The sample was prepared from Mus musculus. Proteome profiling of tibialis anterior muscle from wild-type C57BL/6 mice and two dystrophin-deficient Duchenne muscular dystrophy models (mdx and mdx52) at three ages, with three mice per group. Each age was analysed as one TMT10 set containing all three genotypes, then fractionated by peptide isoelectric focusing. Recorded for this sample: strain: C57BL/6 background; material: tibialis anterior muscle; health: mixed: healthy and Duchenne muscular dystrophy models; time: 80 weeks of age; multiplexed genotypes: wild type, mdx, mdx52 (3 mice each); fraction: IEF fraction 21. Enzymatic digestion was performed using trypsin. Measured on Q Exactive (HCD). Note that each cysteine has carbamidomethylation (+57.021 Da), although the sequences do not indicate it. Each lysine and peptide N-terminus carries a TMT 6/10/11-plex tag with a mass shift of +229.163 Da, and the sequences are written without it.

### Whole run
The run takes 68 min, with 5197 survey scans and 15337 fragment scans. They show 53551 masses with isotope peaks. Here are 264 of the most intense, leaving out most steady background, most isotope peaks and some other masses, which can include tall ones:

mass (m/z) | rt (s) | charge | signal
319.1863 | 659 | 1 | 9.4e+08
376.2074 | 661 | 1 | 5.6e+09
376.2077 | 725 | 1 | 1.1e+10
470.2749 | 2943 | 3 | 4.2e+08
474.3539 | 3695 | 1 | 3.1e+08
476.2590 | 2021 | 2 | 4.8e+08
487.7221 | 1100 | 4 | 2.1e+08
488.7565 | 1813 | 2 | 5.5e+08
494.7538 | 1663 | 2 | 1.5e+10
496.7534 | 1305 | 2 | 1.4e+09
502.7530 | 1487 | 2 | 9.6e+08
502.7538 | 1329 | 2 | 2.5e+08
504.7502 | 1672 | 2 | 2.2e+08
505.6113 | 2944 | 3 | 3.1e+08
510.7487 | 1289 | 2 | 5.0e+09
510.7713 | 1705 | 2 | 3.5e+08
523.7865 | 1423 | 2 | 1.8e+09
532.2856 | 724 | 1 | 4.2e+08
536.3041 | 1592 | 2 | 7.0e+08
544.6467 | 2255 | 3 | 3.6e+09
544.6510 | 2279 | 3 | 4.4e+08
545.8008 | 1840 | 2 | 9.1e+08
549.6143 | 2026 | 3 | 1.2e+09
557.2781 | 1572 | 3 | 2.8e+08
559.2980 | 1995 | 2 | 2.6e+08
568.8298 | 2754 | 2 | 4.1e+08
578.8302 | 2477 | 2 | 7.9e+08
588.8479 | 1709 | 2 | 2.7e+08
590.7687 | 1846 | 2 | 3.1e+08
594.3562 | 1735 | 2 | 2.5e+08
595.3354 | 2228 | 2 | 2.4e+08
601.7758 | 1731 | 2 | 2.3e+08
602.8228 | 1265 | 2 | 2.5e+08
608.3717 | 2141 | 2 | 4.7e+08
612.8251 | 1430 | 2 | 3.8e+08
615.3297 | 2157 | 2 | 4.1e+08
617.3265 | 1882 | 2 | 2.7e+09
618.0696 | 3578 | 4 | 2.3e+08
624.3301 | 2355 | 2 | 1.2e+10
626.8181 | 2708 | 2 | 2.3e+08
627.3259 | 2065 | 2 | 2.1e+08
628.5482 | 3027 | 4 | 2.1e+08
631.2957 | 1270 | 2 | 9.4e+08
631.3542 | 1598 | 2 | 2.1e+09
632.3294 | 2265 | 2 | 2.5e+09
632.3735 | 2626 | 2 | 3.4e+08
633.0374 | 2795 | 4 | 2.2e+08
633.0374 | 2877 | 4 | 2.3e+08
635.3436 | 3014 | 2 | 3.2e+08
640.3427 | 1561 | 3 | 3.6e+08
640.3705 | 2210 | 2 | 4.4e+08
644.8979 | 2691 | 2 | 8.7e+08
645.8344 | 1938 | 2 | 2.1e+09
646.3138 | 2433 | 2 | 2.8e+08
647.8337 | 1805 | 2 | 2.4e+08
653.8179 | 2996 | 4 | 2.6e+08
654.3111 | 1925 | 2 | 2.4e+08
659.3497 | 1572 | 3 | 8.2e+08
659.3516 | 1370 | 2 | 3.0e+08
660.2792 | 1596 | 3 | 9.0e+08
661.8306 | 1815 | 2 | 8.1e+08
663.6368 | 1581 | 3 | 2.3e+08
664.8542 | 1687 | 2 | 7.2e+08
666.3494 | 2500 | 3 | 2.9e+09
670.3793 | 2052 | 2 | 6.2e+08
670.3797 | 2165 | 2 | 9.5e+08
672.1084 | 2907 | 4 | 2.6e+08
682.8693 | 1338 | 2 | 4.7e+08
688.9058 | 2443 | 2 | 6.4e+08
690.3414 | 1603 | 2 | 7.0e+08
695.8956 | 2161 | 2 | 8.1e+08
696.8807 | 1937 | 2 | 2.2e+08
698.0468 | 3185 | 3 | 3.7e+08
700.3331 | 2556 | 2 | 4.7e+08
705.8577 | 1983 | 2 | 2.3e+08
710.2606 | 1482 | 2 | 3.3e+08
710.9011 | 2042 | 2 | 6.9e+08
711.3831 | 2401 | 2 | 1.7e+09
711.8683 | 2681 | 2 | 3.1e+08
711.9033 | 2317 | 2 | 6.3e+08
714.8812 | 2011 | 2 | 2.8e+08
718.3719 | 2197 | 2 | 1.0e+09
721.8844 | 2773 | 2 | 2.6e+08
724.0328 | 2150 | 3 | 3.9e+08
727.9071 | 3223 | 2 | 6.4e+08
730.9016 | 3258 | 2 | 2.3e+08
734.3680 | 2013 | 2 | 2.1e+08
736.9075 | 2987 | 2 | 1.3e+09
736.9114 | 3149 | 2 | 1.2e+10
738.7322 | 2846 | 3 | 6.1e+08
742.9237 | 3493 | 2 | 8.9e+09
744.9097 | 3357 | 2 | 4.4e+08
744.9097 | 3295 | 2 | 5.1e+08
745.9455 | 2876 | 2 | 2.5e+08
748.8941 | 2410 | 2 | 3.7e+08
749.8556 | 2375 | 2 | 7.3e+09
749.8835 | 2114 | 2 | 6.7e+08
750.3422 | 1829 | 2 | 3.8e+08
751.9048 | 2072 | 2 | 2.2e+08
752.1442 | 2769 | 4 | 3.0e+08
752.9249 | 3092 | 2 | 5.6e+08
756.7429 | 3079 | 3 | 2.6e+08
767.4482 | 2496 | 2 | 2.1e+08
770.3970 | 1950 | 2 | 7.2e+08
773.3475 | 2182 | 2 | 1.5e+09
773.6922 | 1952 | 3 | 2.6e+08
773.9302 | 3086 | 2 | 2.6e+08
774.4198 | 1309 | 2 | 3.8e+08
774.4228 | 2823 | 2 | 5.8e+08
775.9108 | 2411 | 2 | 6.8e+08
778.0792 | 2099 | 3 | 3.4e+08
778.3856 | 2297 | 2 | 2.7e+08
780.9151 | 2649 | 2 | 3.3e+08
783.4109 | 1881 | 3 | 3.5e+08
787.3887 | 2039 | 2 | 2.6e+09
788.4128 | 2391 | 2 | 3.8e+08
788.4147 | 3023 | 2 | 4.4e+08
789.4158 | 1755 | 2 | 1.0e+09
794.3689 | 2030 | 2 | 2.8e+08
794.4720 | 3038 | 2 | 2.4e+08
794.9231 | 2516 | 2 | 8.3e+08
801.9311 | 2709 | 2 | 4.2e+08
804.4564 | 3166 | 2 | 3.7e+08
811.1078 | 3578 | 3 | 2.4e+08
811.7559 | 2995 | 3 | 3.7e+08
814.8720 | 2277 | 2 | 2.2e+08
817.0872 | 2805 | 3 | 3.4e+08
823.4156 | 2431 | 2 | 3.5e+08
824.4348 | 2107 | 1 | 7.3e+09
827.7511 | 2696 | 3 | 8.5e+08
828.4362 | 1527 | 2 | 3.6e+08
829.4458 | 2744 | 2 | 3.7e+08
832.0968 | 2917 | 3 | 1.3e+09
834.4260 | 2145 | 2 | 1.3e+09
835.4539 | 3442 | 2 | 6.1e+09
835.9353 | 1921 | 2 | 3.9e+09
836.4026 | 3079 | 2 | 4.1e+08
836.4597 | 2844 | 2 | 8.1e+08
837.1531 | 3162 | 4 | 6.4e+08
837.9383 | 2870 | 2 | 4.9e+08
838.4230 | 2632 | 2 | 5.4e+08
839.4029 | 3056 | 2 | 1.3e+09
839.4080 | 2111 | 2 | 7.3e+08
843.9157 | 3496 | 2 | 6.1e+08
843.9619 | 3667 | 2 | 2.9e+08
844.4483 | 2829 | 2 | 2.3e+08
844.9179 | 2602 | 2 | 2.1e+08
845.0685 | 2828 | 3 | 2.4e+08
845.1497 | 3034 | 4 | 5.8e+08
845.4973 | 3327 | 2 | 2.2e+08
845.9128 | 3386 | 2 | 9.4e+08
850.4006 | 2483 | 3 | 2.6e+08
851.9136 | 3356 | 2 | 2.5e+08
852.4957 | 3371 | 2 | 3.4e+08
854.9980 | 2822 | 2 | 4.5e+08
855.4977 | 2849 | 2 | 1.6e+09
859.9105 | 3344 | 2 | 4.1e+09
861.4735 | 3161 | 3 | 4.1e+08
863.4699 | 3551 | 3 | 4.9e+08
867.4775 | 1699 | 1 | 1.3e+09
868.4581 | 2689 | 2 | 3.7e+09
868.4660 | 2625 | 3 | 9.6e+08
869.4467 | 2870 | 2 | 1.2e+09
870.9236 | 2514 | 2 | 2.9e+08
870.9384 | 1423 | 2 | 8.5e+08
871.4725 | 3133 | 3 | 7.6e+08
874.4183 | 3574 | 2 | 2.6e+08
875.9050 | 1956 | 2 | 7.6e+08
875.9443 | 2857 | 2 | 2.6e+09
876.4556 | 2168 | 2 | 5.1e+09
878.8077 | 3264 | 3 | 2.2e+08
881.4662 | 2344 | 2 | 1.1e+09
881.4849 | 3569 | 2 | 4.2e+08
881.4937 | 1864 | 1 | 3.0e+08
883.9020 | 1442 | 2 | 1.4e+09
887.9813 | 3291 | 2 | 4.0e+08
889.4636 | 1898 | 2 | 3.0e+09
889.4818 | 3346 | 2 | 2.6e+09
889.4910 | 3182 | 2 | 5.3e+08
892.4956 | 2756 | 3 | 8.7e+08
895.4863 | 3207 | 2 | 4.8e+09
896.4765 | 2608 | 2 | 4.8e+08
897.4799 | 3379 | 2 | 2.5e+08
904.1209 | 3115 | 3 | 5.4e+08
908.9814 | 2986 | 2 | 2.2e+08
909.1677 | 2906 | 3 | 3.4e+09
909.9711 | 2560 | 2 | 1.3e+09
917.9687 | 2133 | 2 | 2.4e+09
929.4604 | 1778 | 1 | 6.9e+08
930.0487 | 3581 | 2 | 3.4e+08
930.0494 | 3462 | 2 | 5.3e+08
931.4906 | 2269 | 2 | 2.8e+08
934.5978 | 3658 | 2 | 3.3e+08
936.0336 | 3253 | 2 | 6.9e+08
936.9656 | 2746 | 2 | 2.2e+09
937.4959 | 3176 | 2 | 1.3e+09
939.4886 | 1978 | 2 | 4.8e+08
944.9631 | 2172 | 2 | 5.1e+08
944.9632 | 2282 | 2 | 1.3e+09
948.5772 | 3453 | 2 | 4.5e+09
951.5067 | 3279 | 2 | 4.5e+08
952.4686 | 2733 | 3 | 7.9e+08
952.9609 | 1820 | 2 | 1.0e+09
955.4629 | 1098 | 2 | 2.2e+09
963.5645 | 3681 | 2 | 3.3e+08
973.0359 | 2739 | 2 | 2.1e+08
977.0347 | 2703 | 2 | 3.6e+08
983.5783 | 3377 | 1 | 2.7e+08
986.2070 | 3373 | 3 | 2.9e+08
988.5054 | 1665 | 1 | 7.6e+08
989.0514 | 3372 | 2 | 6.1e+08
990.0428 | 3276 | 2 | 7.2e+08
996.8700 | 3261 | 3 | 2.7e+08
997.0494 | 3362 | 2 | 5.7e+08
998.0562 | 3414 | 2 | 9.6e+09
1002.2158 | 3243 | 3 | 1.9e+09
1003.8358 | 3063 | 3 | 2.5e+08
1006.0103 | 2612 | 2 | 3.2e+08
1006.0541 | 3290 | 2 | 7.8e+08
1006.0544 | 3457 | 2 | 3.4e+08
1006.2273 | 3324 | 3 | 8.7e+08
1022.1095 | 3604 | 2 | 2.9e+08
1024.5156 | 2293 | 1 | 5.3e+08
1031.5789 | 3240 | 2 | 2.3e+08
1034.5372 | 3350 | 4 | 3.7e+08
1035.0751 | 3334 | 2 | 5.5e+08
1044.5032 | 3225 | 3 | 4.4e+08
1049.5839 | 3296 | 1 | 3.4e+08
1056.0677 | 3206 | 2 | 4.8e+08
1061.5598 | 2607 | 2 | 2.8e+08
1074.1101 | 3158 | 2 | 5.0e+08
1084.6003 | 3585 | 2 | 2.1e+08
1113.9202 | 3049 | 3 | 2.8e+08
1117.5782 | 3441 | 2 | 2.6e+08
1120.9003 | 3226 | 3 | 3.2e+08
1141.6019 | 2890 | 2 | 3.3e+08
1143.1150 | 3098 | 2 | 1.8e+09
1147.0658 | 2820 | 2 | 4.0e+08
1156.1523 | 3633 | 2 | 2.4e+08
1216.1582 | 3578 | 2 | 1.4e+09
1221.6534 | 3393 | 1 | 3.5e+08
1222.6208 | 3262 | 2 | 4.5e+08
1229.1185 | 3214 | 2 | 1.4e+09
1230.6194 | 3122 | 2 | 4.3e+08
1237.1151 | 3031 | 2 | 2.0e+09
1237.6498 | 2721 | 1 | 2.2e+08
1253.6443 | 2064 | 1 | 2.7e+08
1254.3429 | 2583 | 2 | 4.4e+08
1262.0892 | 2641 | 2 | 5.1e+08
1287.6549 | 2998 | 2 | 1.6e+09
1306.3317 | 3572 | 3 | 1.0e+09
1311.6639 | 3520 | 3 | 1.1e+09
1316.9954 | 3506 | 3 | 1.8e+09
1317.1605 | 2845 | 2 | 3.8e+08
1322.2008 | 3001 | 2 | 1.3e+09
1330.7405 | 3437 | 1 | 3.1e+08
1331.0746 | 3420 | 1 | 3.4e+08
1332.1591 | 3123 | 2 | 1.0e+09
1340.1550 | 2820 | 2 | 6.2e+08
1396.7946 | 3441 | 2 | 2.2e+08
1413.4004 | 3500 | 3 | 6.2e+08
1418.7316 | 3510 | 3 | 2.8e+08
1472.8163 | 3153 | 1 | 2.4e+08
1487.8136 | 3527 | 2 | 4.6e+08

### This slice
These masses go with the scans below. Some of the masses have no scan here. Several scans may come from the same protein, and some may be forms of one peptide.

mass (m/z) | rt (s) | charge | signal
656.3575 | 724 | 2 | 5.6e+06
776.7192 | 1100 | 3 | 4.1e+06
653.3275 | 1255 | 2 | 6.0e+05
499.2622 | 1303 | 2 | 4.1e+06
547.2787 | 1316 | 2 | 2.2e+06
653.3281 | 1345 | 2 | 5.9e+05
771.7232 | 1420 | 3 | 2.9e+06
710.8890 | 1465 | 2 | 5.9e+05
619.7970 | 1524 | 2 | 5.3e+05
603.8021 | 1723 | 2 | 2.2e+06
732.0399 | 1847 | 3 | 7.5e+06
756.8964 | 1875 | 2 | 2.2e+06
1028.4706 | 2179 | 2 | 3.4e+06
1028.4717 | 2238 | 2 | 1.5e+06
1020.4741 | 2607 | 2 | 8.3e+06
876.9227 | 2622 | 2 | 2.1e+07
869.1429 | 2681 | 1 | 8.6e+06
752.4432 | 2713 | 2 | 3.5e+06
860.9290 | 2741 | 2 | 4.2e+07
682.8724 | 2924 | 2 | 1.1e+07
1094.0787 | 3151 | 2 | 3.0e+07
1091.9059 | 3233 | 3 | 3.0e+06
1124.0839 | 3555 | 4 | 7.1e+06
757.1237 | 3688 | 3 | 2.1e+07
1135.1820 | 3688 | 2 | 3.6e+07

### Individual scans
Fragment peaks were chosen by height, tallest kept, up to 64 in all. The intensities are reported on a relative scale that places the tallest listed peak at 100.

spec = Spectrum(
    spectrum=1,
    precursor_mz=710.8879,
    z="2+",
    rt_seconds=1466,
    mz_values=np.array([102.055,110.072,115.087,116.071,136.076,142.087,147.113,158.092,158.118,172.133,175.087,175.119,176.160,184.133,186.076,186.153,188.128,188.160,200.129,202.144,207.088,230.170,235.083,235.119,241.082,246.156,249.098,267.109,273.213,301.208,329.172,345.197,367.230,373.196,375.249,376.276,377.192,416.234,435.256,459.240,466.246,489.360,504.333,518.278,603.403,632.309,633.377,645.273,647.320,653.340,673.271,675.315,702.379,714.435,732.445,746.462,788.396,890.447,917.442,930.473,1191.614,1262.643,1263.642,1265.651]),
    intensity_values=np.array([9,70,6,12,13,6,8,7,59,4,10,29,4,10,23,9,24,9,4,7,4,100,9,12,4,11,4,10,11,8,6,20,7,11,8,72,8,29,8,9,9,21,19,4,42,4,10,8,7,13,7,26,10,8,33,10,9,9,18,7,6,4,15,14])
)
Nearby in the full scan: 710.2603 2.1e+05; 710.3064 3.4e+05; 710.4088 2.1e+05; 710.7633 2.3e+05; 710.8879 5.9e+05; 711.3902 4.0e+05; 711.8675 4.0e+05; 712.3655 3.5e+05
Annotation: 230.170 -> whole tag, 376.276 -> y1, 675.315 -> b4, 345.197 -> b1, 504.333 -> y2, 917.442 -> b6, 746.462 -> y4, 702.379 -> p-NH3(2+), 633.377 -> y3, 102.055 -> E immonium, 459.240 -> b2, 788.396 -> b5, 647.320 -> a4, 518.278 -> a3
Interpretation: DNSELEQK
Confidence: very high
Alternatives: none in contention
From: DNA repair protein RAD50 (Rad50, P70388)

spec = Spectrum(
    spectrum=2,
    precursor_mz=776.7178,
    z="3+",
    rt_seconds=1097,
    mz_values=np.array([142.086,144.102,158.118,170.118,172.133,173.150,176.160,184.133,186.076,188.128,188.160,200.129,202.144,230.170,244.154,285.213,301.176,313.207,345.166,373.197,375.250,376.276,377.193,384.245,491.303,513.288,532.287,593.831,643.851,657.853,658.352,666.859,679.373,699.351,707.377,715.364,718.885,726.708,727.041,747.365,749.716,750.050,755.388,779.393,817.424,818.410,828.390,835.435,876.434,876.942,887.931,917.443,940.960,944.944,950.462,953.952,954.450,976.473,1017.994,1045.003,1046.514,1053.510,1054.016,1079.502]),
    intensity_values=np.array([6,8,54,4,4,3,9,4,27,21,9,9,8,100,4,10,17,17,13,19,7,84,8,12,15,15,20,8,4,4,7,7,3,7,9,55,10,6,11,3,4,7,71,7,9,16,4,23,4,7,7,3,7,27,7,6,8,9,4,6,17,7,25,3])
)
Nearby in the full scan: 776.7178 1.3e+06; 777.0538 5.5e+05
Annotation: 230.170 -> whole tag, 376.276 -> y1, 755.388 -> p-CH4SO(3+), 835.435 -> y5, 818.410 -> y5-NH3, 491.303 -> y2, 513.288 -> b3-CH4SO, 384.245 -> b2-CH4SO, 718.885 -> y8(2+), 707.377 -> y4, 817.424 -> y5-H2O, 976.473 -> y13(2+), 699.351 -> b5-CH4SO, 950.462 -> y6, 940.960 -> y12(2+), 876.942 -> y11(2+)+i, 876.434 -> y11(2+), 828.390 -> b6-CH4SO, 1079.502 -> y7, 747.365 -> b9(2+)
Interpretation: M(+15.99)AEGEEKEDQSEDK
Confidence: high
Alternatives: none in contention
From: Transforming growth factor beta-1-induced transcript 1 protein (Tgfb1i1, Q62219)

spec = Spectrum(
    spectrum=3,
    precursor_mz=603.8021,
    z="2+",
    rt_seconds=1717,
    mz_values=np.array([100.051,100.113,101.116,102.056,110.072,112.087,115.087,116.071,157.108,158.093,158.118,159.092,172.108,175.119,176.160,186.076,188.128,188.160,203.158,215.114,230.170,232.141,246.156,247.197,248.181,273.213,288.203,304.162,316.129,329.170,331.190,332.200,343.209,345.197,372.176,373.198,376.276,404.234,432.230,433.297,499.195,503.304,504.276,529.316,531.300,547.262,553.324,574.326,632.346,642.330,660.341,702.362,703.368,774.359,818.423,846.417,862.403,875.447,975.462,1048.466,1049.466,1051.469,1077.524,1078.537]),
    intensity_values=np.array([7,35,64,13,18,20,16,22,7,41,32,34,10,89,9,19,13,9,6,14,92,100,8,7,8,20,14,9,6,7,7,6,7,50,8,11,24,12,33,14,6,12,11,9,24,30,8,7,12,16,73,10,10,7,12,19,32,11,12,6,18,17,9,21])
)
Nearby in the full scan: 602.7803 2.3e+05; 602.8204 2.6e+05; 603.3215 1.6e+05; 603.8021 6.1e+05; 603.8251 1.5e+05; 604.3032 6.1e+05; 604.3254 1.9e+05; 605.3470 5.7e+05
Annotation: 232.141 -> y2, 230.170 -> whole tag, 175.119 -> y1, 660.341 -> b4, 345.197 -> b1, 158.093 -> y1-NH3, 159.092 -> W immonium, 432.230 -> b2, 862.403 -> y7, 547.262 -> y4, 531.300 -> b3, 112.087 -> R-NH3 immonium, 846.417 -> b5, 642.330 -> b4-H2O, 215.114 -> y2-NH3, 102.056 -> E immonium, 404.234 -> a2, 818.423 -> a5, 503.304 -> a3, 632.346 -> a4, 975.462 -> b6, 157.108 -> y1-H2O, 316.129 -> internal-EW
Interpretation: DSVEWEGR
Confidence: very high
Alternatives: none in contention
From: Elongator complex protein 5 (Elp5, Q99L85)

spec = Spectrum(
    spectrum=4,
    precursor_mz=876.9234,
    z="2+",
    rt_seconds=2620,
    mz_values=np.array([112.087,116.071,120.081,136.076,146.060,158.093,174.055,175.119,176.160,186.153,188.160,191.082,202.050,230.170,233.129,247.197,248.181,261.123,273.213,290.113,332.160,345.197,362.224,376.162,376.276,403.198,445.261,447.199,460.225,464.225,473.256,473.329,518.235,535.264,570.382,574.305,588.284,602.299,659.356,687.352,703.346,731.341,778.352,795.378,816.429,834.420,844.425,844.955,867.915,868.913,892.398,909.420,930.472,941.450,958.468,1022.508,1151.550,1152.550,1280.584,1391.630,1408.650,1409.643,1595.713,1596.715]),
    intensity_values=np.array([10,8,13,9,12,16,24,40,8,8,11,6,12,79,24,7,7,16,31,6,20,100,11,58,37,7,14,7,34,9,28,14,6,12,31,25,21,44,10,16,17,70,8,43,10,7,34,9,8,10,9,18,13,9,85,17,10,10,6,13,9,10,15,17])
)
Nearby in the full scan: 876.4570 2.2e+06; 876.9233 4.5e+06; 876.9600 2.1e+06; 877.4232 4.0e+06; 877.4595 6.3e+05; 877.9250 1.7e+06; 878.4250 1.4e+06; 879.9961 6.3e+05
Annotation: 345.197 -> b1, 958.468 -> b6, 230.170 -> whole tag, 731.341 -> b4, 376.162 -> y2-NH3, 602.299 -> b3, 795.378 -> y6, 175.119 -> y1, 844.425 -> b5, 473.256 -> b2, 574.305 -> a3, 233.129 -> internal-PY-CO, 332.160 -> internal-PYA, 909.420 -> y7, 703.346 -> a4, 1022.508 -> y8, 261.123 -> internal-PY, 158.093 -> y1-NH3, 445.261 -> a2, 1391.630 -> y11-NH3, 930.472 -> a6, 535.264 -> y4, 816.429 -> a5, 1152.550 -> y9+i, 1409.643 -> y11+i, 1151.550 -> y9, 112.087 -> R-NH3 immonium, 464.225 -> y3, 136.076 -> Y immonium, 1408.650 -> y11, 941.450 -> b6-NH3, 892.398 -> y7-NH3, 867.915 -> p-H2O(2+), 778.352 -> y6-NH3, 403.198 -> internal-PYAA, 447.199 -> y3-NH3, 290.113 -> internal-AW(+31.99), 1280.584 -> y10, 518.235 -> y4-NH3
Interpretation: DQEELNPYAAW(+31.99)R
Confidence: high
Alternatives: none in contention
From: Mitochondrial import inner membrane translocase subunit TIM44 (Timm44, O35857)

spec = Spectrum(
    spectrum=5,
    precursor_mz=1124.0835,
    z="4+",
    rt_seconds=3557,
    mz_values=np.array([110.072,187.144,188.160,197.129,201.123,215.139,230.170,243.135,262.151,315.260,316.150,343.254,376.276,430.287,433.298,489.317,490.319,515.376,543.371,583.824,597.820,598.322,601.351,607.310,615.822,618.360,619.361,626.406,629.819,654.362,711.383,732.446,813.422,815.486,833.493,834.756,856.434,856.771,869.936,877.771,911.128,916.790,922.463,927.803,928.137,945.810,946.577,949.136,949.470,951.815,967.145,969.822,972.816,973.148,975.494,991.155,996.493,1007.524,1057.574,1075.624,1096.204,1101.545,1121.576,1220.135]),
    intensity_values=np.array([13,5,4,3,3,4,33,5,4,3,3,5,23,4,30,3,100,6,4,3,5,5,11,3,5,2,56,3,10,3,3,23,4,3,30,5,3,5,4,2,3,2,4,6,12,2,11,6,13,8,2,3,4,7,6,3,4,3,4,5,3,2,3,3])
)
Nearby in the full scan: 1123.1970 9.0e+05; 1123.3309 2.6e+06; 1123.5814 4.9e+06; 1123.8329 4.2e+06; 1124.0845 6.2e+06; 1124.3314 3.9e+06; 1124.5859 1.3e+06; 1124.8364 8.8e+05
Annotation: 490.319 -> y3, 619.361 -> y4, 230.170 -> whole tag, 433.298 -> y2, 833.493 -> y6, 732.446 -> y5, 376.276 -> y1, 110.072 -> H immonium, 949.470 -> b21(3+)+i, 946.577 -> y7, 601.351 -> y4-H2O, 629.819 -> b9(2+), 973.148 -> b22(3+)+i, 949.136 -> b21(3+), 515.376 -> a3, 243.135 -> internal-LE, 1075.624 -> y8, 343.254 -> b1, 187.144 -> internal-IT-CO, 834.756 -> b18(3+), 1057.574 -> b8-CH4SO, 543.371 -> b3, 996.493 -> b23(3+), 215.139 -> internal-IT, 430.287 -> b2, 972.816 -> b22(3+), 316.150 -> internal-LSD, 1121.576 -> b8, 815.486 -> y6-H2O, 201.123 -> internal-SI, 315.260 -> a1, 197.129 -> internal-IT-H2O, 1007.524 -> b7, 626.406 -> b4-CH4SO, 1101.545 -> b26(3+), 877.771 -> b19(3+)
Interpretation: LSIM(+15.99)TSENHLNNSDKEVDEVDAALSDLEITLEGGK selected as M+3
Confidence: moderate
Alternatives: LSIM(+15.99)TSENHLNN(+0.98)SDKEVDEVDAALSDLEITLEGGK selected as M+2 (very low); LSIM(+15.99)TSENHLN(+0.98)NSDKEVDEVDAALSDLEITLEGGK selected as M+2 (very low)
From: Fermitin family homolog 2 (Fermt2, Q8CIB5)

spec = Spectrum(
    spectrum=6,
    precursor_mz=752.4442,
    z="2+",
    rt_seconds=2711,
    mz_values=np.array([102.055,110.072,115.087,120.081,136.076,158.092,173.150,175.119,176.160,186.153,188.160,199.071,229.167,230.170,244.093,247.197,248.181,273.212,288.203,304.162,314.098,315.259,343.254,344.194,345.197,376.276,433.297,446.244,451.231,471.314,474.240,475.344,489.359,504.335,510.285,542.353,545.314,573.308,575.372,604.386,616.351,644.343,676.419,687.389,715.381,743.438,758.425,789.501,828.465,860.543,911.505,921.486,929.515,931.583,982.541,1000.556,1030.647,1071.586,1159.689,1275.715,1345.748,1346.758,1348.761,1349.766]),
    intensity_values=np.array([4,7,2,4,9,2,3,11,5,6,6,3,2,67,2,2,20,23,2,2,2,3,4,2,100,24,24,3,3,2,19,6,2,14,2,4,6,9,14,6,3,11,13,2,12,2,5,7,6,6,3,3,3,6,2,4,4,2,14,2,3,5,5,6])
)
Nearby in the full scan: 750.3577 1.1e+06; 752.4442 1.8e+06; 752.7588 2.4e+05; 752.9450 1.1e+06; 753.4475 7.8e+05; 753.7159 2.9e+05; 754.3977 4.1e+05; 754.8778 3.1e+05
Annotation: 345.197 -> b1, 230.170 -> whole tag, 376.276 -> y1, 433.297 -> y2, 474.240 -> b2, 1159.689 -> y10, 575.372 -> y4, 504.335 -> y3, 676.419 -> y5, 715.381 -> b5, 644.343 -> b4, 573.308 -> b3, 789.501 -> y6, 931.583 -> y8, 545.314 -> a3, 860.543 -> y7, 828.465 -> b6, 1030.647 -> y9, 102.055 -> E immonium, 1000.556 -> b8, 929.515 -> b7, 446.244 -> a2, 911.505 -> b7-H2O, 616.351 -> a4, 1071.586 -> b9, 687.389 -> a5, 982.541 -> b8-H2O, 743.438 -> p-H2O(2+)
Interpretation: N(+0.98)EVAALTAAGK
Confidence: very high
Alternatives: none in contention
From: ATP synthase F(1) complex subunit gamma, mitochondrial (Atp5f1c, Q91VR2)

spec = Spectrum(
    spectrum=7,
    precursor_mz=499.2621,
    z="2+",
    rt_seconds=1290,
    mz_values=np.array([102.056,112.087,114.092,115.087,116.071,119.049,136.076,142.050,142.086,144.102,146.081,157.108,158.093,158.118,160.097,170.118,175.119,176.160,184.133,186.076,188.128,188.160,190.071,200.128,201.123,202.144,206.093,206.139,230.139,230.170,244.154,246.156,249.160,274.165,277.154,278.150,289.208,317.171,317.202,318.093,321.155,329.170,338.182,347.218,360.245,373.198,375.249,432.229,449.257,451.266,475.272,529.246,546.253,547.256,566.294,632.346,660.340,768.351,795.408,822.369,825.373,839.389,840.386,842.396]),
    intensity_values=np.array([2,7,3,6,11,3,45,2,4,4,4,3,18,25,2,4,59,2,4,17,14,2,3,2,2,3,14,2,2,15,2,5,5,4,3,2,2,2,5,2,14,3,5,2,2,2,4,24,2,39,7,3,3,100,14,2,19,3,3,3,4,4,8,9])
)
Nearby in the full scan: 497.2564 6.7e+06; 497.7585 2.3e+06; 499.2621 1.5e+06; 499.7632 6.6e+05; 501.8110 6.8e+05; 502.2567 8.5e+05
Annotation: none made
Interpretation: no peptide assigned

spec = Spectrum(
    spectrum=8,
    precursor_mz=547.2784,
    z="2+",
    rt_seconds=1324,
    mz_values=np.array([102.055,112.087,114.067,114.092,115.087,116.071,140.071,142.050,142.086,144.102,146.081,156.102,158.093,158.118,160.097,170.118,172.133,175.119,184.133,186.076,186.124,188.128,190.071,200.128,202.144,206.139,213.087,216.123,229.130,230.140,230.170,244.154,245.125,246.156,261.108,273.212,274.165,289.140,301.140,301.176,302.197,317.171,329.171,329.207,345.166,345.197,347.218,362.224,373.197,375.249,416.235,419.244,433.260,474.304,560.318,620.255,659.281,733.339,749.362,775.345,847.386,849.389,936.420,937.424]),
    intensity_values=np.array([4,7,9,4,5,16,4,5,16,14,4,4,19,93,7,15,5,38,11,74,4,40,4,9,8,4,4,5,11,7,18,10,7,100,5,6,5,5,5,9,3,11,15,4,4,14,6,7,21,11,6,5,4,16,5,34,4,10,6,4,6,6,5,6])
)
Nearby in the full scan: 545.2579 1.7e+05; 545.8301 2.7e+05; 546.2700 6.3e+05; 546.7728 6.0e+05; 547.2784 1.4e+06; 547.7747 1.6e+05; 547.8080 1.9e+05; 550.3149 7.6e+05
Annotation: 175.119 -> y1, 620.255 -> b3, 158.093 -> y1-NH3, 230.170 -> whole tag, 474.304 -> y4, 345.197 -> b1, 733.339 -> b4, 112.087 -> R-NH3 immonium, 245.125 -> y2-NH3, 749.362 -> y6
Interpretation: DCDIVSR
Confidence: high
Alternatives: none in contention
From: CLIP-associating protein 1 (Clasp1, Q80TV8)

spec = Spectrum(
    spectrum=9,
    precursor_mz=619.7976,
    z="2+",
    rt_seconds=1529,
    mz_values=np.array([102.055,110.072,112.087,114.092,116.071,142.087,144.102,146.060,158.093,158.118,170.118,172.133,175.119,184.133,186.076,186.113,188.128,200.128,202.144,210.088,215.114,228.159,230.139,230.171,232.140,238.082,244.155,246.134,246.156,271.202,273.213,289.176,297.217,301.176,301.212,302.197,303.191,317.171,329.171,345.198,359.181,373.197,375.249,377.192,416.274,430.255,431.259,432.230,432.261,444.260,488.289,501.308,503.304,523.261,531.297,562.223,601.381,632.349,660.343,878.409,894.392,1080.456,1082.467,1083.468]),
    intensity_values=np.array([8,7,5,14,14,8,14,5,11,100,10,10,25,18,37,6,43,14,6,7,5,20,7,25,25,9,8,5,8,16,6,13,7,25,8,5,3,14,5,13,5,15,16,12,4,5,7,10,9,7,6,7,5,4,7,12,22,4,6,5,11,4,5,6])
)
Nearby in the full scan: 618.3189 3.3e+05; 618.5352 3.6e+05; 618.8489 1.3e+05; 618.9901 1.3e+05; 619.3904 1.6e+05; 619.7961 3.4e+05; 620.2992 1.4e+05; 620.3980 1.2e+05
Relative to scan 3, the neutral mass is about 31.99 Da heavier. Shared peaks include scan 3's b1, b2, b3, b4, y1 and y2. Moved by the same mass: scan 3's b5 to 878.409, y7 to 894.392.
Annotation: 175.119 -> y1, 232.140 -> y2, 230.171 -> whole tag, 345.198 -> b1, 562.223 -> y4-NH3, 158.093 -> y1-NH3, 894.392 -> y7, 432.230 -> b2, 102.055 -> E immonium, 531.297 -> b3, 660.343 -> b4, 215.114 -> y2-NH3, 503.304 -> a3, 878.409 -> b5, 112.087 -> R-NH3 immonium, 632.349 -> a4
Interpretation: DSVEW(+31.99)EGR
Confidence: high
Alternatives: none in contention
From: Elongator complex protein 5 (Elp5, Q99L85)

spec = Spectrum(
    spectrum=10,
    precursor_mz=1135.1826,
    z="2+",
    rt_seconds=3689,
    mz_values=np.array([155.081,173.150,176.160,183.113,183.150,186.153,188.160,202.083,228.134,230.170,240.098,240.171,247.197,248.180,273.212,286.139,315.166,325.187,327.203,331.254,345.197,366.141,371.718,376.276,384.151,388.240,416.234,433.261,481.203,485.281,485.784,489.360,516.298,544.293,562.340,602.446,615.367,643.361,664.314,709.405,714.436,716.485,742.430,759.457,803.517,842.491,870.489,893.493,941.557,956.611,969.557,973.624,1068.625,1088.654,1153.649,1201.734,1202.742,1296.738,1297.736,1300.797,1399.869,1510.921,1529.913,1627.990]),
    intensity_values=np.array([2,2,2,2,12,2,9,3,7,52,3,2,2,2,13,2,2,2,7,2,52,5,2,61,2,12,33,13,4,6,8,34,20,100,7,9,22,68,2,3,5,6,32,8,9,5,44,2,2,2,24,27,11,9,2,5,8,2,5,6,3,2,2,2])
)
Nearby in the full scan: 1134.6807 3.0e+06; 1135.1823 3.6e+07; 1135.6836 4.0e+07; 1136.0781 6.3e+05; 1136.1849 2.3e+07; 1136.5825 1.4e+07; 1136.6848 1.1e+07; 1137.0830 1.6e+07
Annotation: 544.293 -> b3, 643.361 -> b4, 376.276 -> y1, 230.170 -> whole tag, 345.197 -> b1, 870.489 -> b6, 489.360 -> y2, 416.234 -> b2, 742.430 -> b5, 973.624 -> y7, 969.557 -> b7, 615.367 -> a4, 516.298 -> a3, 388.240 -> a2, 1068.625 -> b8, 803.517 -> y5, 1088.654 -> y8, 602.446 -> y3, 228.134 -> internal-QV, 327.203 -> internal-QVV, 716.485 -> y4, 1300.797 -> y10, 842.491 -> a6, 714.436 -> a5, 1201.734 -> y9, 202.083 -> internal-SN, 1399.869 -> y11, 1296.738 -> b10, 941.557 -> a7, 286.139 -> internal-LDG, 315.166 -> internal-LSN
Interpretation: DAQVVQVVLDGLSNILK
Confidence: very high
Alternatives: none in contention
From: Importin subunit alpha-3 (Kpna4, O35343)

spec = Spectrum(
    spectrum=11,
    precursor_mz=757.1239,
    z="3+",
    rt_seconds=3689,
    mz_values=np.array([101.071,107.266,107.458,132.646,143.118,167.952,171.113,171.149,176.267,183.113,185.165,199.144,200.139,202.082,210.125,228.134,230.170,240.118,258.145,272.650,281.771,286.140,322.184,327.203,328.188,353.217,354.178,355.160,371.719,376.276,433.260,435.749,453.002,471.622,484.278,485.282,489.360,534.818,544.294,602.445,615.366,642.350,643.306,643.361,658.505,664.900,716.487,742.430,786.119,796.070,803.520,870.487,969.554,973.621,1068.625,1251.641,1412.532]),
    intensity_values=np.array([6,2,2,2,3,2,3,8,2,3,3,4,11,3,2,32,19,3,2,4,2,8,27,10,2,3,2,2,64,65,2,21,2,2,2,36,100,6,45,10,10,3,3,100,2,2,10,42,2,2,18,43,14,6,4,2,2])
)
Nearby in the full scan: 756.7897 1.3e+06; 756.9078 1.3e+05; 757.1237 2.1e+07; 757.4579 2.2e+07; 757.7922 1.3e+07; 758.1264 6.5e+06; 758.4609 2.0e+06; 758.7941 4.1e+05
Same neutral mass as scan 10, at another charge and at about the same time. Shared peaks include that scan's b7, b8, y1, y2, y3, y4, y5 and y7.
Annotation: 643.361 -> b4, 489.360 -> y2, 376.276 -> y1, 544.294 -> b3, 870.487 -> b6, 742.430 -> b5, 228.134 -> internal-QV, 230.170 -> whole tag, 803.520 -> y5, 969.554 -> b7, 200.139 -> internal-QV-CO, 602.445 -> y3, 615.366 -> a4, 716.487 -> y4, 327.203 -> internal-QVV, 286.140 -> internal-LDG, 171.149 -> internal-VV-CO, 101.071 -> Q immonium, 973.621 -> y7, 199.144 -> internal-VV, 1068.625 -> b8, 202.082 -> internal-SN, 143.118 -> internal-GL-CO, 171.113 -> internal-GL, 328.188 -> internal-VLD, 258.145 -> internal-GLS
Interpretation: DAQVVQVVLDGLSNILK
Confidence: very high
Alternatives: none in contention
From: Importin subunit alpha-3 (Kpna4, O35343)

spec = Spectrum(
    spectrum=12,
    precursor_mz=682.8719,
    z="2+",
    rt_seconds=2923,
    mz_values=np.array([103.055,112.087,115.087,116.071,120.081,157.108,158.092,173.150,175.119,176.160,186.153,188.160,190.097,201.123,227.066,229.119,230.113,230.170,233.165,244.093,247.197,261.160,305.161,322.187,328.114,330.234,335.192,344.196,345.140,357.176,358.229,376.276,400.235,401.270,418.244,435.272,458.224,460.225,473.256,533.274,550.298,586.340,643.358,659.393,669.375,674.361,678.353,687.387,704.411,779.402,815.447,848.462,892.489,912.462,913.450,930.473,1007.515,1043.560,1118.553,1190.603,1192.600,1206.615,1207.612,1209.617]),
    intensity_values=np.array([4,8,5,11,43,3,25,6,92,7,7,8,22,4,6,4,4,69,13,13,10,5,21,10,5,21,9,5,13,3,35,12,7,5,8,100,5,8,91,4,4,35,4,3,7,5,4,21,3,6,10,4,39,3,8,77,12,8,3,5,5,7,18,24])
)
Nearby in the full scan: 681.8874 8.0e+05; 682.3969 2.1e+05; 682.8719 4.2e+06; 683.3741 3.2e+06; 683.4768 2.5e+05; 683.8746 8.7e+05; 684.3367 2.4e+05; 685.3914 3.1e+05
Annotation: 435.272 -> y3, 175.119 -> y1, 473.256 -> b2, 930.473 -> b6, 230.170 -> whole tag, 120.081 -> F immonium, 892.489 -> y7, 358.229 -> b1, 586.340 -> b3, 158.092 -> y1-NH3, 330.234 -> a1, 305.161 -> y2-NH3, 687.387 -> b4, 233.165 -> internal-LF-CO, 345.140 -> internal-TQD, 244.093 -> internal-QD, 1007.515 -> y8, 322.187 -> y2, 815.447 -> b5, 112.087 -> R-NH3 immonium, 1043.560 -> b7, 913.450 -> b6-NH3, 418.244 -> y3-NH3, 669.375 -> b4-H2O, 779.402 -> y6, 261.160 -> internal-LF, 674.361 -> p-NH3(2+), 458.224 -> internal-N(+0.98)LTQ, 550.298 -> y4, 201.123 -> internal-N(+0.98)L-CO, 533.274 -> y4-NH3, 229.119 -> internal-N(+0.98)L, 678.353 -> y5, 230.113 -> internal-TQ, 157.108 -> y1-H2O, 659.393 -> a4, 912.462 -> b6-H2O, 357.176 -> internal-QDL
Interpretation: QN(+0.98)LTQDLFR
Confidence: very high
Alternatives: none in contention
From: 3-hydroxyisobutyryl-CoA hydrolase, mitochondrial (Hibch, Q8QZS1)

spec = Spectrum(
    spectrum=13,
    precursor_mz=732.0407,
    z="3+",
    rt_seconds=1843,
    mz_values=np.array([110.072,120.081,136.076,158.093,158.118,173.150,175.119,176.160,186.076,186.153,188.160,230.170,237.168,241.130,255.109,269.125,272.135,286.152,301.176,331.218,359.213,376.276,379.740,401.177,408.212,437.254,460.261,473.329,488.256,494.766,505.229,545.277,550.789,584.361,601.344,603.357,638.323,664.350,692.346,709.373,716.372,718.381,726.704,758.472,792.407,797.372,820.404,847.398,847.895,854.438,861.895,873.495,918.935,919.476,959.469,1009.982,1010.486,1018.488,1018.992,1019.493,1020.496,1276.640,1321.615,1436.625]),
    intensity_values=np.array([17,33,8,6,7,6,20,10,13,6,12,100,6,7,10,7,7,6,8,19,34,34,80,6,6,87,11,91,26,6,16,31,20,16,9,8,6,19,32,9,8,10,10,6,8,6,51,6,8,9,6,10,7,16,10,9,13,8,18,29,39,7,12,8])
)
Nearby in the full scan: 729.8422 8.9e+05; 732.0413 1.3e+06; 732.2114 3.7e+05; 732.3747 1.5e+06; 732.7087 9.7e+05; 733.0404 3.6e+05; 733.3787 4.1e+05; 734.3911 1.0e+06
Annotation: 230.170 -> whole tag, 473.329 -> y2, 437.254 -> y5(2+), 379.740 -> y4(2+), 820.404 -> b5, 376.276 -> y1, 359.213 -> b1, 120.081 -> F immonium, 692.346 -> b4, 545.277 -> b3, 488.256 -> b2, 331.218 -> a1, 664.350 -> a4, 919.476 -> b6, 584.361 -> y3-H2O, 1321.615 -> b10, 460.261 -> a2, 873.495 -> y5, 959.469 -> b7-NH3, 792.407 -> a5, 272.135 -> internal-DR, 758.472 -> y4, 494.766 -> y6(2+), 638.323 -> y9(2+), 401.177 -> internal-DRE, 237.168 -> y2(2+), 286.152 -> internal-RE
Interpretation: EEGFQVGTEDDREPK
Confidence: very high
Alternatives: none in contention
From: Oxidoreductase-like domain-containing protein 1 (Oxld1, Q9CR10)

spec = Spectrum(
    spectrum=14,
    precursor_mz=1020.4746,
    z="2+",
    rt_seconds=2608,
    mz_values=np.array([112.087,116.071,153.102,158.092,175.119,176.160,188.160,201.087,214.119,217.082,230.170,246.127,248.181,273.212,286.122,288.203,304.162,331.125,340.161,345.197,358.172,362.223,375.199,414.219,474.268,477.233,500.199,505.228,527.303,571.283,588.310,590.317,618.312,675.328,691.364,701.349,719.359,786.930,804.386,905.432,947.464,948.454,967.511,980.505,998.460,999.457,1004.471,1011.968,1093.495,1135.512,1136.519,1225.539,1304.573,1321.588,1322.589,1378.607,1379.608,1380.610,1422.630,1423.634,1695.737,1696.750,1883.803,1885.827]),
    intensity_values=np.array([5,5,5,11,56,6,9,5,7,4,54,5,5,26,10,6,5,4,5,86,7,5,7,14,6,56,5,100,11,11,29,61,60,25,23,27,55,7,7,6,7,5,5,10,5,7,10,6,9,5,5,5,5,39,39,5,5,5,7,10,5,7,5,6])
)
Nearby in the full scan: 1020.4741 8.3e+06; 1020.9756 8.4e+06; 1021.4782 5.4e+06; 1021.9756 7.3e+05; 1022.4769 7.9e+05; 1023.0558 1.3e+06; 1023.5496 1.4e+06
Annotation: 505.228 -> b2, 345.197 -> b1, 590.317 -> a3, 618.312 -> b3, 477.233 -> a2, 175.119 -> y1, 719.359 -> b4, 230.170 -> whole tag, 1322.589 -> y12+i, 1321.588 -> y12, 588.310 -> y5, 701.349 -> b4-H2O, 691.364 -> a4, 158.092 -> y1-NH3, 571.283 -> y5-NH3, 1423.634 -> y13+i, 286.122 -> internal-PMG, 1004.471 -> b7, 1093.495 -> y10, 358.172 -> y3-NH3, 1422.630 -> y13, 375.199 -> y3, 1696.750 -> y15+i, 214.119 -> internal-NV, 804.386 -> y7, 905.432 -> y8, 1011.968 -> p-NH3(2+), 474.268 -> y4, 1695.737 -> y15, 201.087 -> internal-AE, 1136.519 -> b8+i, 1135.512 -> b8, 304.162 -> y2, 112.087 -> R-NH3 immonium, 217.082 -> internal-SE, 331.125 -> internal-SEN
Interpretation: DCLTPMGMTSENVAER
Confidence: very high
Alternatives: none in contention
From: 3-ketoacyl-CoA thiolase A, peroxisomal (Acaa1a, Q921H8)

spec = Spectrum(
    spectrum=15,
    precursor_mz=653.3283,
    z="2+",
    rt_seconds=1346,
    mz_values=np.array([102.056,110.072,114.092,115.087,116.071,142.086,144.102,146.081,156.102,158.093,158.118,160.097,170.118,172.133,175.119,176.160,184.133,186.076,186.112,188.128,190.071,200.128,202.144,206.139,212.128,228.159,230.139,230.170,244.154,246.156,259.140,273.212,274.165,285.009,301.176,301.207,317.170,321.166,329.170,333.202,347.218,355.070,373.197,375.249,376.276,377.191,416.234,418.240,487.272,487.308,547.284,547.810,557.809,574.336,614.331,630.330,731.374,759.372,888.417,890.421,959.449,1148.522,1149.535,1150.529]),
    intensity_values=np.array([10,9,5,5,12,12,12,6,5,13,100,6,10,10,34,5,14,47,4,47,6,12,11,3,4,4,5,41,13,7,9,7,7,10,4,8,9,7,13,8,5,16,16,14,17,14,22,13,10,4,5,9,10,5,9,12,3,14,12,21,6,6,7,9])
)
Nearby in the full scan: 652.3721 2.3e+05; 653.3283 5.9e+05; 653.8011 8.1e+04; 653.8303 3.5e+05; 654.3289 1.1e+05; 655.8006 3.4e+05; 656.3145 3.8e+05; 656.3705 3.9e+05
Annotation: 230.170 -> whole tag, 175.119 -> y1, 416.234 -> b2, 890.421 -> y8, 759.372 -> b5, 418.240 -> y4, 158.093 -> y1-NH3, 630.330 -> b4, 888.417 -> b6, 487.272 -> b3, 102.056 -> E immonium, 259.140 -> y2-NH3, 301.207 -> b1, 273.212 -> a1, 959.449 -> b7, 547.284 -> y5, 731.374 -> a5
Interpretation: ADAE(+14.02)EEAATR
Confidence: high
Alternatives: none in contention
From: Cytoplasmic dynein 1 intermediate chain 2 (Dync1i2, O88487)

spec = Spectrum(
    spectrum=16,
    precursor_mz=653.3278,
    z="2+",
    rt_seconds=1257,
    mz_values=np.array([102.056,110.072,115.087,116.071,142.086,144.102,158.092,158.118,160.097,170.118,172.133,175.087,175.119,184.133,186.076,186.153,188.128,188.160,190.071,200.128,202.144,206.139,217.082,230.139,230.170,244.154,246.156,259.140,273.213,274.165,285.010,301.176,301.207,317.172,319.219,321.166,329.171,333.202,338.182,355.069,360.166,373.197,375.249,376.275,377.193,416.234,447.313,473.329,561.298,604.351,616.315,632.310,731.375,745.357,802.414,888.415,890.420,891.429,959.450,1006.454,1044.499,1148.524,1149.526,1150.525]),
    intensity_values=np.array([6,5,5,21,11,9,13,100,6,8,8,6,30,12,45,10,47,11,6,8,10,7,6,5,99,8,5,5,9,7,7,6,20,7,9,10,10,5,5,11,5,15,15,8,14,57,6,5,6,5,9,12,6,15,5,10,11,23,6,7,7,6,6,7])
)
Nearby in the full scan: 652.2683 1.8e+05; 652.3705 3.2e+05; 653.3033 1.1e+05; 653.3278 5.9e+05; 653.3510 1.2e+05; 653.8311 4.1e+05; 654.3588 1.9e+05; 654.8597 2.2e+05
The same precursor as scan 15. A modification may sit on another residue here, which would move the fragments between the two sites. Shared peaks include scan 15's b1, b2, b6, b7, y1 and y8.
Annotation: 230.170 -> whole tag, 416.234 -> b2, 175.119 -> y1, 301.207 -> b1, 745.357 -> b5, 158.092 -> y1-NH3, 890.420 -> y8, 888.415 -> b6, 273.213 -> a1, 616.315 -> b4, 959.450 -> b7, 102.056 -> E immonium, 561.298 -> y5, 259.140 -> y2-NH3
Interpretation: ADAEEE(+14.02)AATR
Confidence: high
Alternatives: none in contention
From: Cytoplasmic dynein 1 intermediate chain 2 (Dync1i2, O88487)

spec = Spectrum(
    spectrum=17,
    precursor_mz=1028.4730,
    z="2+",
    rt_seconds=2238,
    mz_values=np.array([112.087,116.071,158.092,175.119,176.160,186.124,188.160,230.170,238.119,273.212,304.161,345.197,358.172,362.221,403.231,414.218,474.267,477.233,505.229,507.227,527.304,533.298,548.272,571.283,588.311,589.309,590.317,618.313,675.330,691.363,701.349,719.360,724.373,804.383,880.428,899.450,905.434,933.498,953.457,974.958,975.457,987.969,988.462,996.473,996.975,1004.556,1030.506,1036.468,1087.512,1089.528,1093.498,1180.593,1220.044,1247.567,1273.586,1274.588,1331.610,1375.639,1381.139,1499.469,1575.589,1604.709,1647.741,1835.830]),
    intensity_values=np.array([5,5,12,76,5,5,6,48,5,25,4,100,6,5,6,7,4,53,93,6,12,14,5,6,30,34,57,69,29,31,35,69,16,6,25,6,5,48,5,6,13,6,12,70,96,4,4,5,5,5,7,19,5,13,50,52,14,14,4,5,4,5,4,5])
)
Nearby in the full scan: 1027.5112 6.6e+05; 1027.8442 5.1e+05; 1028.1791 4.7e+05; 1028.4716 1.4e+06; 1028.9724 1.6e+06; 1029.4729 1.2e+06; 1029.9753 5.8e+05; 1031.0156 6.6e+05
Relative to scan 14, the neutral mass is about 16.00 Da heavier. Recurring here: that scan's b4, y1, y2, y4, y5, y7, y8 and y10.
Annotation: 345.197 -> b1, 996.975 -> p-CH4SO(2+)+i, 505.229 -> b2, 175.119 -> y1, 996.473 -> p-CH4SO(2+), 719.360 -> b4, 618.313 -> b3, 590.317 -> a3, 477.233 -> a2, 1274.588 -> y12-CH4SO+i, 1273.586 -> y12-CH4SO, 230.170 -> whole tag, 701.349 -> b4-H2O, 691.363 -> a4, 588.311 -> y5, 158.092 -> y1-NH3, 1093.498 -> y10, 804.383 -> y7, 899.450 -> b6-CH4SO, 358.172 -> y3-NH3, 571.283 -> y5-NH3, 1036.468 -> y9, 112.087 -> R-NH3 immonium, 905.434 -> y8, 1087.512 -> b8-CH4SO, 304.161 -> y2, 474.267 -> y4, 1647.741 -> y15-CH4SO
Interpretation: DCLTPM(+15.99)GMTSENVAER
Confidence: very high
Alternatives: none in contention
From: 3-ketoacyl-CoA thiolase A, peroxisomal (Acaa1a, Q921H8)

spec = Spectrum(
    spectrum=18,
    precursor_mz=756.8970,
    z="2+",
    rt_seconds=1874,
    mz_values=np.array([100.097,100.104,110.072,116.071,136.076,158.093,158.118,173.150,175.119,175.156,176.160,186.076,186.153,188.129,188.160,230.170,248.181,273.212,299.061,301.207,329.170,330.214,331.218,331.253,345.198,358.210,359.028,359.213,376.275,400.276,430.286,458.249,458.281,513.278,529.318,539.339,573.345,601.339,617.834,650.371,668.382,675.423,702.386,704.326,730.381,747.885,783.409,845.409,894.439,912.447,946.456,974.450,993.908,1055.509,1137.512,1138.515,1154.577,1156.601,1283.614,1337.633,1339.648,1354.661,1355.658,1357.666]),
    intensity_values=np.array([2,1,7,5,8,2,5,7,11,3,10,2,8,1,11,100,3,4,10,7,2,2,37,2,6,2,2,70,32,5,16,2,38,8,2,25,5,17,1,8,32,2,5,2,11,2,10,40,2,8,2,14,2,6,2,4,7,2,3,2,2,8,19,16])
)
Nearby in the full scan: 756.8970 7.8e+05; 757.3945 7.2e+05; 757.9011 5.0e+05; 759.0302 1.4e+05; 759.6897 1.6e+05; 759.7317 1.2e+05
Annotation: 230.170 -> whole tag, 359.213 -> b1, 845.409 -> b5, 458.281 -> b2, 331.218 -> a1, 376.275 -> y1, 668.382 -> y3, 539.339 -> y2, 601.339 -> b3, 430.286 -> a2, 974.450 -> b6, 730.381 -> b4, 783.409 -> y4, 650.371 -> y3-H2O, 912.447 -> y5, 136.076 -> Y immonium, 1154.577 -> y7, 1055.509 -> y6, 573.345 -> a3, 702.386 -> a4, 747.885 -> p-H2O(2+), 1137.512 -> b7, 946.456 -> a6, 894.439 -> y5-H2O
Interpretation: EVE(+14.02)EDEYK
Confidence: high
Alternatives: none in contention
From: Endoplasmin (Hsp90b1, P08113)

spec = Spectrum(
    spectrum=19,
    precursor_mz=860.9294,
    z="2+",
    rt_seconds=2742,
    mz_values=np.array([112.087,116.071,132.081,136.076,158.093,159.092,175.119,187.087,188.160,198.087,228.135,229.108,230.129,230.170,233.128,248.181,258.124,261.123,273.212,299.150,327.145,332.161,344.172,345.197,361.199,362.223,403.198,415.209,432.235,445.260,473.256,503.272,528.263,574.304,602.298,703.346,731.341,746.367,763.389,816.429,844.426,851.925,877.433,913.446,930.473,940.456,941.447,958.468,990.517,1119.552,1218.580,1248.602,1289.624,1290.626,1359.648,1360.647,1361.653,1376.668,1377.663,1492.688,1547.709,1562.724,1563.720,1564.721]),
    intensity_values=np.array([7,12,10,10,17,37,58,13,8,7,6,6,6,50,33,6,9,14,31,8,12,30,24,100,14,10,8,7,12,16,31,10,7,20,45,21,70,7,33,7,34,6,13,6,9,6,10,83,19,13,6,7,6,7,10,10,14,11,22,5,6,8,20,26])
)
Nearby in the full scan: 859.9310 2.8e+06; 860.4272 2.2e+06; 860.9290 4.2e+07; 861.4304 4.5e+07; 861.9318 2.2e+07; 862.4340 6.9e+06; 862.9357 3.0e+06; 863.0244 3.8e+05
Against scan 4, this peptide measures about 31.99 Da lighter. Recurring here: that scan's b1, b2, b3, b4, b5, b6 and y1. Shifted by that mass: scan 4's y3 to 432.235, y4 to 503.272, y6 to 763.389, y7 to 877.433, y8 to 990.517.
Annotation: 345.197 -> b1, 958.468 -> b6, 731.341 -> b4, 175.119 -> y1, 230.170 -> whole tag, 602.298 -> b3, 159.092 -> W immonium, 844.426 -> b5, 233.128 -> internal-PY-CO, 763.389 -> y6, 473.256 -> b2, 332.161 -> internal-PYA, 344.172 -> y2-NH3, 703.346 -> a4, 574.304 -> a3, 990.517 -> y8, 158.093 -> y1-NH3, 445.260 -> a2, 361.199 -> y2, 1361.653 -> b10+i, 261.123 -> internal-PY, 877.433 -> y7, 1119.552 -> y9, 432.235 -> y3, 1376.668 -> y11, 1360.647 -> b10, 136.076 -> Y immonium, 503.272 -> y4, 941.447 -> b6-NH3, 258.124 -> internal-AW, 930.473 -> a6, 403.198 -> internal-PYAA, 1290.626 -> b9+i, 415.209 -> y3-NH3, 1248.602 -> y10, 816.429 -> a5, 746.367 -> y6-NH3, 112.087 -> R-NH3 immonium, 851.925 -> p-H2O(2+), 1289.624 -> b9, 940.456 -> b6-H2O, 230.129 -> internal-AW-CO, 228.135 -> internal-LN, 1218.580 -> b8
Interpretation: DQEELNPYAAWR
Confidence: very high
Alternatives: none in contention
From: Mitochondrial import inner membrane translocase subunit TIM44 (Timm44, O35857)

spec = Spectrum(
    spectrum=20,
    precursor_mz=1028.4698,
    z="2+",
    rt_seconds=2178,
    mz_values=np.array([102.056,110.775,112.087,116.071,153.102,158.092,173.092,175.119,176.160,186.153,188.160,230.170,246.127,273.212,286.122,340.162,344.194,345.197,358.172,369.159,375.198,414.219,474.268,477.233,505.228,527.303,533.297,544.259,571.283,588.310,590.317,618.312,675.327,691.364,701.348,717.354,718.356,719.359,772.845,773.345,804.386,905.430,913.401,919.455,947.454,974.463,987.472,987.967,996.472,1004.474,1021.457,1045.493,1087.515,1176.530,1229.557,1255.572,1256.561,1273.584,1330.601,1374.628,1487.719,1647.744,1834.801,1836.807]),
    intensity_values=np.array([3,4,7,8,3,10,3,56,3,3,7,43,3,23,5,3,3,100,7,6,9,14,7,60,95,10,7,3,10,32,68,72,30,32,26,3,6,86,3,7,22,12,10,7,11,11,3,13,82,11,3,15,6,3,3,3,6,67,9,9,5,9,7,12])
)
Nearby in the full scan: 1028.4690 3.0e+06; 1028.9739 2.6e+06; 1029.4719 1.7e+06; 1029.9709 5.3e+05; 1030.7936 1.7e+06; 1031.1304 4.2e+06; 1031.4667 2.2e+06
The same precursor as scan 17. A modification may sit on another residue here, which would move the fragments between the two sites. The peaks in common include that scan's b2, b3, b4, y1, y4, y5, y7 and y8.
Annotation: 345.197 -> b1, 505.228 -> b2, 719.359 -> b4, 996.472 -> p-CH4SO(2+), 618.312 -> b3, 590.317 -> a3, 1273.584 -> y12-CH4SO, 477.233 -> a2, 175.119 -> y1, 230.170 -> whole tag, 588.310 -> y5, 691.364 -> a4, 701.348 -> b4-H2O, 804.386 -> y7, 1045.493 -> y10-CH4SO, 905.430 -> y8, 947.454 -> b6, 1004.474 -> b7, 158.092 -> y1-NH3, 571.283 -> y5-NH3, 1374.628 -> y13-CH4SO, 375.198 -> y3, 1647.744 -> y15-CH4SO, 474.268 -> y4, 358.172 -> y3-NH3, 112.087 -> R-NH3 immonium, 919.455 -> a6, 1087.515 -> b8-CH4SO, 1487.719 -> y14-CH4SO, 286.122 -> internal-PMG, 1176.530 -> y11-CH4SO, 717.354 -> y6, 102.056 -> E immonium
Interpretation: DCLTPMGM(+15.99)TSENVAER
Confidence: very high
Alternatives: none in contention
From: 3-ketoacyl-CoA thiolase A, peroxisomal (Acaa1a, Q921H8)

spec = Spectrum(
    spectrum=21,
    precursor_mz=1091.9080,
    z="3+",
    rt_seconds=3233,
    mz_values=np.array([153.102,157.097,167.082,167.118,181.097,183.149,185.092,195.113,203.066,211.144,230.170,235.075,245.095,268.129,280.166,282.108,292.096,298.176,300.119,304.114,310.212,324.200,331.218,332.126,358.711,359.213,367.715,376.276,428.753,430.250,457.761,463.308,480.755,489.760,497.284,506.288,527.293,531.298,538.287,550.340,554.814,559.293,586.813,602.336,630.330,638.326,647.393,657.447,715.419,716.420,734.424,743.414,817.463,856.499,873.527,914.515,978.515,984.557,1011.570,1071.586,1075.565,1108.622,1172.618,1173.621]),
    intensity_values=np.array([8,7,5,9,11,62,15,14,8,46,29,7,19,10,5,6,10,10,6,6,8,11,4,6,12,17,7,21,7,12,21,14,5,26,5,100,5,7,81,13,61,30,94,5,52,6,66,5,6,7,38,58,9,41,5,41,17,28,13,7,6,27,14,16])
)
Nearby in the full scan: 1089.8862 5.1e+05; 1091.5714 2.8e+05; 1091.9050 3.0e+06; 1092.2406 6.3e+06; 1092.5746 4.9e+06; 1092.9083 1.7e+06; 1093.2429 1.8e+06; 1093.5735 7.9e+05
Annotation: 506.288 -> y8-CH4SO(2+), 586.813 -> y9(2+), 538.287 -> y8(2+), 647.393 -> y4, 183.149 -> internal-PI-CO, 554.814 -> y9-CH4SO(2+), 743.414 -> b5, 630.330 -> b4, 211.144 -> internal-PI, 856.499 -> b6, 914.515 -> y7-CH4SO, 734.424 -> y5, 559.293 -> b3, 230.170 -> whole tag, 984.557 -> b7, 1108.622 -> y9-CH4SO, 489.760 -> y7(2+), 457.761 -> y7-CH4SO(2+), 376.276 -> y1, 245.095 -> internal-PM(+15.99), 359.213 -> b1, 978.515 -> y7, 1173.621 -> y9+i, 185.092 -> internal-SP, 1172.618 -> y9, 195.113 -> internal-PP, 463.308 -> y2, 550.340 -> y3, 1011.570 -> y8-CH4SO, 430.250 -> b2, 358.711 -> y5-H2O(2+), 324.200 -> y4(2+), 292.096 -> internal-SM(+15.99)G, 298.176 -> internal-SPI, 167.118 -> internal-PP-CO, 817.463 -> y6-CH4SO, 310.212 -> internal-PIV, 203.066 -> internal-DS, 367.715 -> y5(2+), 1071.586 -> b8, 157.097 -> internal-SP-CO, 235.075 -> internal-SM(+15.99), 531.298 -> a3, 716.420 -> y5-H2O, 332.126 -> internal-PM(+15.99)S, 715.419 -> a5, 300.119 -> internal-DSP, 1075.565 -> y8, 304.114 -> internal-TDS, 282.108 -> internal-DSP-H2O, 480.755 -> y7-H2O(2+), 602.336 -> a4, 167.082 -> internal-SP-H2O, 280.166 -> internal-SPI-H2O, 331.218 -> a1
Interpretation: EAEALLQSM(+15.99)GLTTDSPIVPPPM(+15.99)SPSSK
Confidence: very high
Alternatives: none in contention
From: Cytoplasmic dynein 1 intermediate chain 2 (Dync1i2, O88487)

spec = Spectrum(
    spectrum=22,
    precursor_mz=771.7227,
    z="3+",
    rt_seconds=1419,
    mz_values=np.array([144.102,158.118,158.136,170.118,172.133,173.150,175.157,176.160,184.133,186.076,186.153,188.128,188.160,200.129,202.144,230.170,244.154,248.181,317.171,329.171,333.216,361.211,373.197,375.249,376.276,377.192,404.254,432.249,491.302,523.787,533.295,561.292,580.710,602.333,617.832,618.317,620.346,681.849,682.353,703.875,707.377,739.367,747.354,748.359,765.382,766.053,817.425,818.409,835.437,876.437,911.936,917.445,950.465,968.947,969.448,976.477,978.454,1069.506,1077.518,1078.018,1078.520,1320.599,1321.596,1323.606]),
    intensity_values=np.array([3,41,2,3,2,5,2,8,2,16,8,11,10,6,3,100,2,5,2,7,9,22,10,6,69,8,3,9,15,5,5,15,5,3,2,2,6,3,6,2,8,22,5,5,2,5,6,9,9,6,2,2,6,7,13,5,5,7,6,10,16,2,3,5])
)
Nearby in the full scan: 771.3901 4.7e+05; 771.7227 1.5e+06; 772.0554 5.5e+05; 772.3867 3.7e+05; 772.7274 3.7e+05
Annotation: 230.170 -> whole tag, 376.276 -> y1, 361.211 -> b1, 739.367 -> b9(2+), 561.292 -> b3, 491.302 -> y2, 969.448 -> b13(2+)+i, 432.249 -> b2, 818.409 -> y5-NH3, 835.437 -> y5, 333.216 -> a1, 707.377 -> y4, 968.947 -> b13(2+), 876.437 -> y11(2+), 817.425 -> y5-H2O, 682.353 -> b8(2+)+i, 950.465 -> y6, 620.346 -> y3, 533.295 -> a3, 976.477 -> y13(2+), 748.359 -> b5+i, 747.354 -> b5, 681.849 -> b8(2+), 404.254 -> a2, 602.333 -> y3-H2O, 618.317 -> b4, 765.382 -> p-H2O(3+)
Interpretation: MAEGEEKEDQSEDK selected as M+1
Confidence: very high
Alternatives: none in contention
From: Transforming growth factor beta-1-induced transcript 1 protein (Tgfb1i1, Q62219)

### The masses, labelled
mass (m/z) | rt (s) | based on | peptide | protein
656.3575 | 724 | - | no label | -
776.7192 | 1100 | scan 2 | M(+15.99)AEGEEKEDQSEDK | Tgfb1i1
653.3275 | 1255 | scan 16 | ADAEEE(+14.02)AATR | Dync1i2
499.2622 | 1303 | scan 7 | no label | -
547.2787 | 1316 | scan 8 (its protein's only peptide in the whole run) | DCDIVSR | Clasp1 (rests on one peptide)
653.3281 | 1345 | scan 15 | ADAE(+14.02)EEAATR | Dync1i2
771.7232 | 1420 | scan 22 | MAEGEEKEDQSEDK selected as M+1 | Tgfb1i1
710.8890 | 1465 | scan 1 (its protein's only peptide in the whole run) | DNSELEQK | Rad50 (rests on one peptide)
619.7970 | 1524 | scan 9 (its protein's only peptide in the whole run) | DSVEW(+31.99)EGR | Elp5 (rests on one peptide)
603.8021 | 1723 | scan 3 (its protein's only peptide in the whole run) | DSVEWEGR | Elp5 (rests on one peptide)
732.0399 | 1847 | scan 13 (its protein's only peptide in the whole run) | EEGFQVGTEDDREPK | Oxld1 (rests on one peptide)
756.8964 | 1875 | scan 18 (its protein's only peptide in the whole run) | EVE(+14.02)EDEYK | Hsp90b1 (rests on one peptide)
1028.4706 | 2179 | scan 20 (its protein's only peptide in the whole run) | DCLTPMGM(+15.99)TSENVAER | Acaa1a (rests on one peptide)
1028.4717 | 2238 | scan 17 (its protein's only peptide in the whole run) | DCLTPM(+15.99)GMTSENVAER | Acaa1a (rests on one peptide)
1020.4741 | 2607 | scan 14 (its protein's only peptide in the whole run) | DCLTPMGMTSENVAER | Acaa1a (rests on one peptide)
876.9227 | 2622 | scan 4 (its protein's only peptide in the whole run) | DQEELNPYAAW(+31.99)R | Timm44 (rests on one peptide)
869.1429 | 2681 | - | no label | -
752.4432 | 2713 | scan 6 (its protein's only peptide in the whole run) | N(+0.98)EVAALTAAGK | Atp5f1c (rests on one peptide)
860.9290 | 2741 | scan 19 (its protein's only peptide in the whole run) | DQEELNPYAAWR | Timm44 (rests on one peptide)
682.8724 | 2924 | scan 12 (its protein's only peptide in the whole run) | QN(+0.98)LTQDLFR | Hibch (rests on one peptide)
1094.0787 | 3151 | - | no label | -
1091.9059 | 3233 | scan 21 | EAEALLQSM(+15.99)GLTTDSPIVPPPM(+15.99)SPSSK | Dync1i2
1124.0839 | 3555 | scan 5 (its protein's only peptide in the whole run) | LSIM(+15.99)TSENHLNNSDKEVDEVDAALSDLEITLEGGK selected as M+3 (uncertain) | Fermt2 (rests on one peptide)
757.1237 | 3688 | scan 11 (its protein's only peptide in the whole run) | DAQVVQVVLDGLSNILK | Kpna4 (rests on one peptide)
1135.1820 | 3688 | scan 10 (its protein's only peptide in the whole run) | DAQVVQVVLDGLSNILK | Kpna4 (rests on one peptide)

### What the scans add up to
- Scans 15, 16 and 21: 2 peptides of Cytoplasmic dynein 1 intermediate chain 2 (Dync1i2, O88487). These scans cover residues 59-85 and 600-609 of its 612 residues.